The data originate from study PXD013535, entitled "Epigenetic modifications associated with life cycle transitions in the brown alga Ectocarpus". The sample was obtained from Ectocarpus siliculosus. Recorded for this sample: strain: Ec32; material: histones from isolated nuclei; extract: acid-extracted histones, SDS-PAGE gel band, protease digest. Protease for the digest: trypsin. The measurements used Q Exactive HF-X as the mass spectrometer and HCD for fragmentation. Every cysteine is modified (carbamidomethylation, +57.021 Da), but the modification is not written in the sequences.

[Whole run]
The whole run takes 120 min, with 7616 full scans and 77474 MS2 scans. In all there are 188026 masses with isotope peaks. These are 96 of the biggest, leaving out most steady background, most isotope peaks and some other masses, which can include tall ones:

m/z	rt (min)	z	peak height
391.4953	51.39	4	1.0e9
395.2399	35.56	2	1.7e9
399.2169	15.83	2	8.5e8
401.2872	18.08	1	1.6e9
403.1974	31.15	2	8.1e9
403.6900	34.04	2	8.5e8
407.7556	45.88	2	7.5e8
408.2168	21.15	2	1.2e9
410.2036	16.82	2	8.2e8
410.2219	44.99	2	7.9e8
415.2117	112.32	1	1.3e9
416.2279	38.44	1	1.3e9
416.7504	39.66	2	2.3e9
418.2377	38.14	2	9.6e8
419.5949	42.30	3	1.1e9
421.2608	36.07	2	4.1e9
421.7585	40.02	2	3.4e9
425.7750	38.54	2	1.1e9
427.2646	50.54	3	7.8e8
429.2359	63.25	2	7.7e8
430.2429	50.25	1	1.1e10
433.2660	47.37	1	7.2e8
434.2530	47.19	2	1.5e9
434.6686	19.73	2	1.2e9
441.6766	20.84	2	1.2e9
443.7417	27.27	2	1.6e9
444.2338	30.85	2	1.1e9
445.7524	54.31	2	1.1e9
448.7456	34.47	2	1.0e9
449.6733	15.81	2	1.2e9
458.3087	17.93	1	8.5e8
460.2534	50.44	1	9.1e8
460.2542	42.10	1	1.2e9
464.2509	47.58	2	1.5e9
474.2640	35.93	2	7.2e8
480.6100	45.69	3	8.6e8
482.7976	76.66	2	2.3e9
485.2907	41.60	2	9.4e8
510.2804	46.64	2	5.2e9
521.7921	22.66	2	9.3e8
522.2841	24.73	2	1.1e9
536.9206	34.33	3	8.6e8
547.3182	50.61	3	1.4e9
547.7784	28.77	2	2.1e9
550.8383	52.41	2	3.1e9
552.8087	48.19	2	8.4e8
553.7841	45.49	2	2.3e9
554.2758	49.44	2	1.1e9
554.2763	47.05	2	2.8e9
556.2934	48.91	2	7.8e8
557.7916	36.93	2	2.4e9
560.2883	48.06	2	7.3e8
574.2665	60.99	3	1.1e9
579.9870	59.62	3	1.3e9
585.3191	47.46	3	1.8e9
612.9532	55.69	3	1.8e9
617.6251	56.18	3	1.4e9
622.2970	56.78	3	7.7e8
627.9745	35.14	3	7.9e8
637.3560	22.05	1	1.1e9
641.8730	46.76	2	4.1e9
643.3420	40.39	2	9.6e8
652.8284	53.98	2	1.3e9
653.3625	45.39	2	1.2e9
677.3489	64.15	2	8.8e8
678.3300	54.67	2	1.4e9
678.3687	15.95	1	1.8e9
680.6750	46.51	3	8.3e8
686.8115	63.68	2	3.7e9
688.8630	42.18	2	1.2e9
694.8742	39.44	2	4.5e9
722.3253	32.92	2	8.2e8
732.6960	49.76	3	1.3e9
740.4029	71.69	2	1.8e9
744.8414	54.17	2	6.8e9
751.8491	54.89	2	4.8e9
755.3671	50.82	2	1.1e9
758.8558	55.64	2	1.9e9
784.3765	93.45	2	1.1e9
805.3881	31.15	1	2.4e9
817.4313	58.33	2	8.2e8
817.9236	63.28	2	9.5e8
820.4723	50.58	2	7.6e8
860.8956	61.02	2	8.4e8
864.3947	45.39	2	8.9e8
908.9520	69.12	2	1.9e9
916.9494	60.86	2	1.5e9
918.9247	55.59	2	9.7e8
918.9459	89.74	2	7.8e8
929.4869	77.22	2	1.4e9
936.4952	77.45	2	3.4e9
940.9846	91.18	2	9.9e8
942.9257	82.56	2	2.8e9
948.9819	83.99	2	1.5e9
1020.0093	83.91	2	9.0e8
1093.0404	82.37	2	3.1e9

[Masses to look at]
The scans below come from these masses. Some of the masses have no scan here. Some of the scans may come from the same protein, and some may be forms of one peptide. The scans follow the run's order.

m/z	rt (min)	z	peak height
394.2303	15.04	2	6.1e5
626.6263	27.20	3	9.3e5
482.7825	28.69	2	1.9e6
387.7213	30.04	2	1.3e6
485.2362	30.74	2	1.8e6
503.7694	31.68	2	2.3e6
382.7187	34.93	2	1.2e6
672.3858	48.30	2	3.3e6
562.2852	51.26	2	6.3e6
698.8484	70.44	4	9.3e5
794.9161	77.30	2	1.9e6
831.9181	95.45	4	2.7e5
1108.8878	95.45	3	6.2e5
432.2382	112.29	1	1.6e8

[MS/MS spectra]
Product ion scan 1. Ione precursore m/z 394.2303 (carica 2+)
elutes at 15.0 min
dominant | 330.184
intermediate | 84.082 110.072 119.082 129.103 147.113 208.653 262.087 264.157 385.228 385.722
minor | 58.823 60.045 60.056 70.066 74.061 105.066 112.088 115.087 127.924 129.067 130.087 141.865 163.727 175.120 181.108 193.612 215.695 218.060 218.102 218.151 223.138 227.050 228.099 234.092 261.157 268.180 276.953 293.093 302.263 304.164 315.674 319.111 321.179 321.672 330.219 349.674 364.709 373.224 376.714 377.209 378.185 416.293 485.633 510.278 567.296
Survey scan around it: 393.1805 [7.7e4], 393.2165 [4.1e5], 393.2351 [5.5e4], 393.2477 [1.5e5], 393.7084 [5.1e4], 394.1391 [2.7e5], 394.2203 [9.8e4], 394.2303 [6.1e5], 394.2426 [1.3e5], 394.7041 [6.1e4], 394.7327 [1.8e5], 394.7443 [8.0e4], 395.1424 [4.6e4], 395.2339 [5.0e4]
What each peak is: no ion series assigned
Potential peptides: no confident match

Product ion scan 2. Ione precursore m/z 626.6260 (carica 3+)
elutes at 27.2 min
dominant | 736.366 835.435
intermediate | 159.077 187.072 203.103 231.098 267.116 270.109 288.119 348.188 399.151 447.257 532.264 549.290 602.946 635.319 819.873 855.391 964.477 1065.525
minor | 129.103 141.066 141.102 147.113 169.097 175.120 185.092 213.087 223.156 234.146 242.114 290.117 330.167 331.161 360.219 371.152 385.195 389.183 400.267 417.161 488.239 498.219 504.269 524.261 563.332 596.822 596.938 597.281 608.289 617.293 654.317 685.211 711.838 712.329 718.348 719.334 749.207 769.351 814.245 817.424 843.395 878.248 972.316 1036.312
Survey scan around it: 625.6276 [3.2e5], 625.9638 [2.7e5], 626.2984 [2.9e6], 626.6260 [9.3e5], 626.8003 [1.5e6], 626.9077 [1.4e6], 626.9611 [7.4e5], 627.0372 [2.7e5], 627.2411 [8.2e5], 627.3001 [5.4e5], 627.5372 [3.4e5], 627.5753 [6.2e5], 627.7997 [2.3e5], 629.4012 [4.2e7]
What each peak is: y1 175.120 | y5 563.332 | y6++ 360.219 | y12++ 654.317 | y13++ 711.838 | y14++ 769.351 | y15++ 819.873 | y16++ 855.391 | y17+++ 602.946 | b2 169.097 | y7-NH3 817.424 | a2 141.102
Potential peptides:
#1 APATDDDESAADRPPPPR - high
Protein: Cytochrome b5 heme-binding domain-containing protein (Esi_0339_0015, D7FY31)

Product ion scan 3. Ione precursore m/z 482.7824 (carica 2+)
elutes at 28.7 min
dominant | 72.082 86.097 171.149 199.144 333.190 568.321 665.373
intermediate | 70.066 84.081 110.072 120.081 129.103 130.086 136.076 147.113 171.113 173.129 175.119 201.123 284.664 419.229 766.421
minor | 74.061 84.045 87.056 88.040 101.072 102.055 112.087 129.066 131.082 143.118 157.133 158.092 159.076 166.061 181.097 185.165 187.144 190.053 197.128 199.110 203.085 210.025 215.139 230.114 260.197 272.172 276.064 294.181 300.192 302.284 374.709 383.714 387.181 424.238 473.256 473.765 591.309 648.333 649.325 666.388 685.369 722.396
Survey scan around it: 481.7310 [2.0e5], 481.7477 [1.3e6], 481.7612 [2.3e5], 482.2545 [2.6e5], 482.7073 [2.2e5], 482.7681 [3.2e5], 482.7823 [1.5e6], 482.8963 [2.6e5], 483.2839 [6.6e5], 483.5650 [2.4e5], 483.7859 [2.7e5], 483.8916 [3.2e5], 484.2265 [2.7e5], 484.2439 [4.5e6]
What each peak is: y1 175.119 | y2 272.172 | y5 568.321 | y5++ 284.664 | y6 665.373 | y6++ 333.190 | y7 766.421 | y7++ 383.714 | b2 199.144 | b3 300.192 | y1-NH3 158.092 | y7-H2O++ 374.709 | a2 171.149 | internal VT-CO 173.129 | internal VT 201.123 | Imm-P 70.066 | Imm-V 72.082 | Imm-T 74.061 | Imm-Q-NH3 84.045 | Imm-Q 101.072 | Imm-R-NH3 112.087
Potential peptides:
#1 VVTPPAQPR - high
Protein: Cytochrome b5 heme-binding domain-containing protein (Esi_0339_0015, D7FY31)

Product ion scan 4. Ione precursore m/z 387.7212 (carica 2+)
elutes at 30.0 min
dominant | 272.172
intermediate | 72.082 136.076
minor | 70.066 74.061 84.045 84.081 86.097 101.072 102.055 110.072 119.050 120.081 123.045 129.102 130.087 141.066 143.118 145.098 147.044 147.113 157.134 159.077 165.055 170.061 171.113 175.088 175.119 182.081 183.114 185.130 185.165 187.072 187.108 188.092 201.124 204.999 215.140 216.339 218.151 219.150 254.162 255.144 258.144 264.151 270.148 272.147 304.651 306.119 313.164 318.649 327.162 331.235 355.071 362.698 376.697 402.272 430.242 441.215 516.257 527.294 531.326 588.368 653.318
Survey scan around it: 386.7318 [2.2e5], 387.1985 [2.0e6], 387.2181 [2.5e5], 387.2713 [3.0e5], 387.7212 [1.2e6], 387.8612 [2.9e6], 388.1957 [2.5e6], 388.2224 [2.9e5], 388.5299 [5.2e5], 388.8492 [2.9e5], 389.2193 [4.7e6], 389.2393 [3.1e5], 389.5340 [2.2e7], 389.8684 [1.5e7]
What each peak is: y1 147.113 | y2 218.151 | y3 331.235 | y4 402.272 | y6 588.368 | b2 187.072 | y1-H2O 129.102 | y1-NH3 130.087 | y2-NH3 201.124 | a2 159.077 | Imm-V 72.082 | Imm-K-NH3 84.081 | Imm-L/I 86.097
Potential peptides:
#1 DASVALAK - high
Protein: Cytochrome b5 heme-binding domain-containing protein (Esi_0339_0015, D7FY31)

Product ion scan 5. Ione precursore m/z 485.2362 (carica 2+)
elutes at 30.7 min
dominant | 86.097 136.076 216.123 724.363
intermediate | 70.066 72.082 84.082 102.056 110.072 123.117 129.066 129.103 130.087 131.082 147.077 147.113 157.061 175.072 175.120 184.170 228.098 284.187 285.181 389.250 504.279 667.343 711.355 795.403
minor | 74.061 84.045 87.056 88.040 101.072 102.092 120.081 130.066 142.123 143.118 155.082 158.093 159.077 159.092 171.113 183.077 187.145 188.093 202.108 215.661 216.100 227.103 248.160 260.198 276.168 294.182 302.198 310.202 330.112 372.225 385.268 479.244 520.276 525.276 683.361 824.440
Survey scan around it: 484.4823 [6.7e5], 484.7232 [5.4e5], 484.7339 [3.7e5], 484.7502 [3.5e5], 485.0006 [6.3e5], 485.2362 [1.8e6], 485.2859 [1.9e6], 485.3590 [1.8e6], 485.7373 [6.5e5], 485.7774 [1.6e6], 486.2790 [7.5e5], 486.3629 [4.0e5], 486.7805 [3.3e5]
What each peak is: y1 175.120 | y2 276.168 | y3 389.250 | y4 504.279 | y5 667.343 | y6 724.363 | y7 795.403 | b2 175.072 | y1-NH3 158.093 | y3-NH3 372.225 | b2-H2O 157.061 | b3-H2O 228.098 | a2 147.077 | internal SAG 216.100 | Imm-T 74.061 | Imm-L/I 86.097 | Imm-D 88.040 | Imm-Y 136.076
Potential peptides:
#1 SSAGYDLTR - very high
Protein: D-lactate dehydrogenase (cytochrome) (Esi_0047_0063, D7G288)

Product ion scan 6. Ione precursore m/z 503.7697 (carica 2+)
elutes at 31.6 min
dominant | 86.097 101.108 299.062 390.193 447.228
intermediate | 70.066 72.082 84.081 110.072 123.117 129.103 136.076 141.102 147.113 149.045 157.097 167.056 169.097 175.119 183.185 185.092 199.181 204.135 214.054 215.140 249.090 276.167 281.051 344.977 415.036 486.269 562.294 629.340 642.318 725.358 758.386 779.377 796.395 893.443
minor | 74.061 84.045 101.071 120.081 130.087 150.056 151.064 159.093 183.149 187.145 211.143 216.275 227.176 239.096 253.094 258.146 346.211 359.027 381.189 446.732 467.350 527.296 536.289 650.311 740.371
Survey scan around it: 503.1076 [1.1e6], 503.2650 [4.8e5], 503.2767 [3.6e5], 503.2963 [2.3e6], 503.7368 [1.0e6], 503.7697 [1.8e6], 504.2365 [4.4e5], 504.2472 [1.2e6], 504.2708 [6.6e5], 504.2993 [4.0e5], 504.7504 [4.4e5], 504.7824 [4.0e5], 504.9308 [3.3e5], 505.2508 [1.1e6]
What each peak is: y1 175.119 | y5 562.294 | y6 725.358 | y7 796.395 | y8 893.443 | y8++ 447.228 | b2 211.143 | a2 183.149 | Imm-P 70.066 | Imm-V 72.082 | Imm-L/I 86.097 | Imm-Y 136.076
Potential peptides:
#1 IPAYSNSVR - very high
Protein: D-lactate dehydrogenase (cytochrome) (Esi_0047_0063, D7G288)

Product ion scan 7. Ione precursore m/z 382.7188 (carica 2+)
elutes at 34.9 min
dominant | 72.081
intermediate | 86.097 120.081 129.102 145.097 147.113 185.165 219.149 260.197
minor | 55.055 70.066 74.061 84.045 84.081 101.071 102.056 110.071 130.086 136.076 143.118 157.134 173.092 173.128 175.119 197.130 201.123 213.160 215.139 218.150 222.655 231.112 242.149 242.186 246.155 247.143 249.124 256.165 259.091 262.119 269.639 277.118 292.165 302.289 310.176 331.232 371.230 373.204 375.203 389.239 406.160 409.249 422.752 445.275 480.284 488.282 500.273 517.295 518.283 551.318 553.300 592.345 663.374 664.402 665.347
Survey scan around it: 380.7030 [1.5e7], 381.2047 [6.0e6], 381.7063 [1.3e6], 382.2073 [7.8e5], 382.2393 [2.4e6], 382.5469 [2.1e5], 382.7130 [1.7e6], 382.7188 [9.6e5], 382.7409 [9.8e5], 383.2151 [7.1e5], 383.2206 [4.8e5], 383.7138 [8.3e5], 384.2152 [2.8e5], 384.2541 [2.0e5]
What each peak is: y1 147.113 | y2 218.150 | y3 331.232 | y4 445.275 | y5 592.345 | y6 663.374 | b2 173.092 | y1-H2O 129.102 | y1-NH3 130.086 | y2-NH3 201.123 | a1 74.061 | a2 145.097 | a3 292.165 | internal FNL 375.203 | Imm-K-NH3 84.081 | Imm-L/I 86.097 | Imm-F 120.081
Potential peptides:
#1 TAFNLAK - very high
Protein: Uncharacterized protein (Esi_0010_0019, D8LBW3)

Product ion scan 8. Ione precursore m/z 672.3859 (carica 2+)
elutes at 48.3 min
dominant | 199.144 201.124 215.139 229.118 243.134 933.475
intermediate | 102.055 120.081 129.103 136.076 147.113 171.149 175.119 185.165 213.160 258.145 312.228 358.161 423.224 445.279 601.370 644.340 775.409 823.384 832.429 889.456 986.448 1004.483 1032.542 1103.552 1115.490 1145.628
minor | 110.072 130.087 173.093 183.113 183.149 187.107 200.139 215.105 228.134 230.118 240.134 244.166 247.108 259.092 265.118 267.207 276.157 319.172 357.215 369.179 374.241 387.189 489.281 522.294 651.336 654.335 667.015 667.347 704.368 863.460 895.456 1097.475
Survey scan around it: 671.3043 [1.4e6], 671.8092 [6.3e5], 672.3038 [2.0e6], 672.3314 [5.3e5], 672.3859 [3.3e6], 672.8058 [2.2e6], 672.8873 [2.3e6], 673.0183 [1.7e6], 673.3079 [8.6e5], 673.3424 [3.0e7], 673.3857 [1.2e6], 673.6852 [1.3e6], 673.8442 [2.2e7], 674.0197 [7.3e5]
What each peak is: y1 175.119 | y3 319.172 | y5 489.281 | y7 704.368 | y8 775.409 | y9 832.429 | y10 933.475 | y11 1032.542 | y12 1145.628 | b2 199.144 | b3 312.228 | a2 171.149 | internal GIG 228.134 | internal VTG-H2O 240.134 | internal VTG 258.145
Potential peptides:
#1 VVIVTGANTGIGSR - very high
Protein: Uncharacterized protein (Esi_0010_0019, D8LBW3)

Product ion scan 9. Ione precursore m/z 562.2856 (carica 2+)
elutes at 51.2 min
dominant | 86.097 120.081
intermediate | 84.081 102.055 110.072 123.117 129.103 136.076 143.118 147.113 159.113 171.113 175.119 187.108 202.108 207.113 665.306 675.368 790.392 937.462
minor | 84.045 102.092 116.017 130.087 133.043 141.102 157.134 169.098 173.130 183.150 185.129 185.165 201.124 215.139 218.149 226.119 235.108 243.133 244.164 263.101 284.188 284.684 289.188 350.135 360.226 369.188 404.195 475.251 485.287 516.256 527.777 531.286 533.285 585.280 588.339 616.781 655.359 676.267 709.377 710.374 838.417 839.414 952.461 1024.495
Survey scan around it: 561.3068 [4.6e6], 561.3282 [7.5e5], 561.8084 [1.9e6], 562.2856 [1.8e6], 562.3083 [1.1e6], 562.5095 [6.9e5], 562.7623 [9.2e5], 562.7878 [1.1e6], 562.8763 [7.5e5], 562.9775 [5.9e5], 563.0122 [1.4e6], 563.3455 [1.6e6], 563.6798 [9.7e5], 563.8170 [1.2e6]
What each peak is: y1 147.113 | y2 218.149 | y3 289.188 | y4 360.226 | y5 475.251 | y6 588.339 | y7 675.368 | y8 790.392 | y9 937.462 | y10 1024.495 | b2 187.108 | y1-H2O 129.103 | y1-NH3 130.087 | y2-NH3 201.124 | b2-H2O 169.098 | a2 159.113 | internal SFD 350.135 | Imm-K-NH3 84.081 | Imm-L/I 86.097 | Imm-F 120.081
Potential peptides:
#1 VSFDSIDAAAK - very high
Protein: D-lactate dehydrogenase (cytochrome) (Esi_0047_0063, D7G288)

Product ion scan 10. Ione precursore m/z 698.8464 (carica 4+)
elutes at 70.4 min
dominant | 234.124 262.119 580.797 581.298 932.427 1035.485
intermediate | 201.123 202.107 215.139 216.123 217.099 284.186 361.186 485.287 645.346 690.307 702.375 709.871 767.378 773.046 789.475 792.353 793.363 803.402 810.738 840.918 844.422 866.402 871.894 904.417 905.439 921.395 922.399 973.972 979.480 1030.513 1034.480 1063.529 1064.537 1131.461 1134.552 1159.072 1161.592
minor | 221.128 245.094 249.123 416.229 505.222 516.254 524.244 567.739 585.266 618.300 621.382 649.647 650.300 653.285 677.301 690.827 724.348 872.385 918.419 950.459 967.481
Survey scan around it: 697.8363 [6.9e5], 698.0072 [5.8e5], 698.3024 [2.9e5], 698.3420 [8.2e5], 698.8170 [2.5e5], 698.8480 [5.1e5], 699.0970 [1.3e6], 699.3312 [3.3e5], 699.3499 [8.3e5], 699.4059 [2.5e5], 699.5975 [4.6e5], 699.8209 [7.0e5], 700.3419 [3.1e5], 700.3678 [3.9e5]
What each peak is: y5 621.382 | y13++ 709.871 | y14++ 767.378 | y15++ 840.918 | y16++ 905.439 | y17++ 973.972 | y17+++ 649.647 | y18++ 1030.513 | y20++ 1159.072 | y20+++ 773.046 | y21+++ 810.738 | y22+++ 844.422 | b2 262.119 | b2-NH3 245.094 | a2 234.124
Potential peptides:
#1 NFTIEQLHEFDGRDEATPAYVALR - high
Protein: Cytochrome b5 heme-binding domain-containing protein (Esi_0339_0015, D7FY31)

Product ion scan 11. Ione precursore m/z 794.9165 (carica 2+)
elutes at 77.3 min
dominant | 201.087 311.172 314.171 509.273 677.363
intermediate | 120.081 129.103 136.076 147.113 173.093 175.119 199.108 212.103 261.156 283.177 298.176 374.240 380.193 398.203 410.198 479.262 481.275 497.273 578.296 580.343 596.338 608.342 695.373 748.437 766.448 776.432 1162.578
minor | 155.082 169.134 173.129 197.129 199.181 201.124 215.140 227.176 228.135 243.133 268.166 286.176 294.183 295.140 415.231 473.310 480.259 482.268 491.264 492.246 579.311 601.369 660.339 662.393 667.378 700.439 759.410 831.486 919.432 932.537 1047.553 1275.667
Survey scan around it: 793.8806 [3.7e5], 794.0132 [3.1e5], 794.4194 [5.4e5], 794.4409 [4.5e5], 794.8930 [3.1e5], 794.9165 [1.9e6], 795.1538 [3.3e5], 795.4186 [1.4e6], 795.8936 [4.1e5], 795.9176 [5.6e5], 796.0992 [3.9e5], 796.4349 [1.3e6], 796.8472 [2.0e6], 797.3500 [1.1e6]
What each peak is: y1 147.113 | y2 261.156 | y3 374.240 | y4 473.310 | y5 601.369 | y6 700.439 | y7 831.486 | y8 932.537 | y9 1047.553 | y10 1162.578 | y11 1275.667 | b2 201.087 | b3 314.171 | y1-H2O 129.103 | a2 173.093 | a3 286.176
Potential peptides:
#1 AELLDDTMVQVLNK - very high
Protein: D-lactate dehydrogenase (cytochrome) (Esi_0047_0063, D7G288)

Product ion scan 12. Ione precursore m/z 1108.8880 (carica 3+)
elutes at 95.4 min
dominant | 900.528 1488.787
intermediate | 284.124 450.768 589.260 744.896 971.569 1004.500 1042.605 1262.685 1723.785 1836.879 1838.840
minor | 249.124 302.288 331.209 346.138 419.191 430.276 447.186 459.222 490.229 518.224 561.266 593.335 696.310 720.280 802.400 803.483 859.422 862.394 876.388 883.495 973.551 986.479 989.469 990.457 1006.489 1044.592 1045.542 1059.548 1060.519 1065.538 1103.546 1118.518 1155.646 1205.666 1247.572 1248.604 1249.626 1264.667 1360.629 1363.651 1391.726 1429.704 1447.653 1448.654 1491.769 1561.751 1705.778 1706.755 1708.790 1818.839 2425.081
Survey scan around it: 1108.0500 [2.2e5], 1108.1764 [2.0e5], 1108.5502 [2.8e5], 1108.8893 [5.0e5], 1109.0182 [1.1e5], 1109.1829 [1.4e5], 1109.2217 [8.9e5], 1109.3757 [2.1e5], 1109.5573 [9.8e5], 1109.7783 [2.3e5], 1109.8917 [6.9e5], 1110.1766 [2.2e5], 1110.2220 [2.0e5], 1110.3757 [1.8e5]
What each peak is: y3 331.209 | y4 430.276 | y5 593.335 | y7 803.483 | y8 900.528 | y8++ 450.768 | y9 971.569 | y10 1042.605 | y11 1205.666 | y12 1262.685 | y13 1391.726 | y14 1488.787 | y14++ 744.896 | b8 1004.500 | b10 1248.604 | b11 1363.651 | b15 1723.785 | b15++ 862.394 | b16 1836.879 | b22 2425.081 | y8-NH3 883.495 | y21-H2O++ 1103.546 | b3-H2O 346.138 | b4-H2O 459.222 | b8-H2O 986.479 | b15-H2O 1705.778 | b15-NH3 1706.755 | b16-H2O 1818.839 | a2 249.124 | internal PEG 284.124 | internal PEGY 447.186 | internal PFDGT 518.224 | internal PEGYAA 589.260
Potential peptides:
#1 EFSLEELRPFDGTSDIPEGYAAPPIYVGVR - very high
Protein: Cytochrome b5 heme-binding domain-containing protein (Esi_0339_0015, D7FY31)

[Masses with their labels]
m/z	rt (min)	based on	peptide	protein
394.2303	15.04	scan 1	unknown	-
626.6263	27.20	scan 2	APATDDDESAADRPPPPR	Cytochrome b5 heme-binding domain-containing protein (D7FY31)
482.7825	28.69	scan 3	VVTPPAQPR	Cytochrome b5 heme-binding domain-containing protein (D7FY31)
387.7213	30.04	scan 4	DASVALAK	Cytochrome b5 heme-binding domain-containing protein (D7FY31)
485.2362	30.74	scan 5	SSAGYDLTR	D-lactate dehydrogenase (cytochrome) (D7G288)
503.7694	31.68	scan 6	IPAYSNSVR	D-lactate dehydrogenase (cytochrome) (D7G288)
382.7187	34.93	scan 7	TAFNLAK	Uncharacterized protein (D8LBW3)
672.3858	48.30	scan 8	VVIVTGANTGIGSR	Uncharacterized protein (D8LBW3)
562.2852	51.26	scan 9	VSFDSIDAAAK	D-lactate dehydrogenase (cytochrome) (D7G288)
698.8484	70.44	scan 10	NFTIEQLHEFDGRDEATPAYVALR	Cytochrome b5 heme-binding domain-containing protein (D7FY31)
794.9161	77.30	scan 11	AELLDDTMVQVLNK	D-lactate dehydrogenase (cytochrome) (D7G288)
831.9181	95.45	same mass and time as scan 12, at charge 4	EFSLEELRPFDGTSDIPEGYAAPPIYVGVR	Cytochrome b5 heme-binding domain-containing protein (D7FY31)
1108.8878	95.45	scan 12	EFSLEELRPFDGTSDIPEGYAAPPIYVGVR	Cytochrome b5 heme-binding domain-containing protein (D7FY31)
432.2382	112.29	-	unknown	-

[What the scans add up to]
- Scans 2, 3, 4, 10 and 12: 5 peptides of Cytochrome b5 heme-binding domain-containing protein (Esi_0339_0015, D7FY31). These scans cover residues 39-80, 155-193 and 220-227 of its 273 residues.
- Scans 5, 6, 9 and 11: 4 peptides of D-lactate dehydrogenase (cytochrome) (Esi_0047_0063, D7G288). These scans cover residues 145-153, 175-194 and 209-222 of its 433 residues.
- Scans 7 and 8: 2 peptides of Uncharacterized protein (Esi_0010_0019, D8LBW3). These scans cover residues 47-67 of its 374 residues.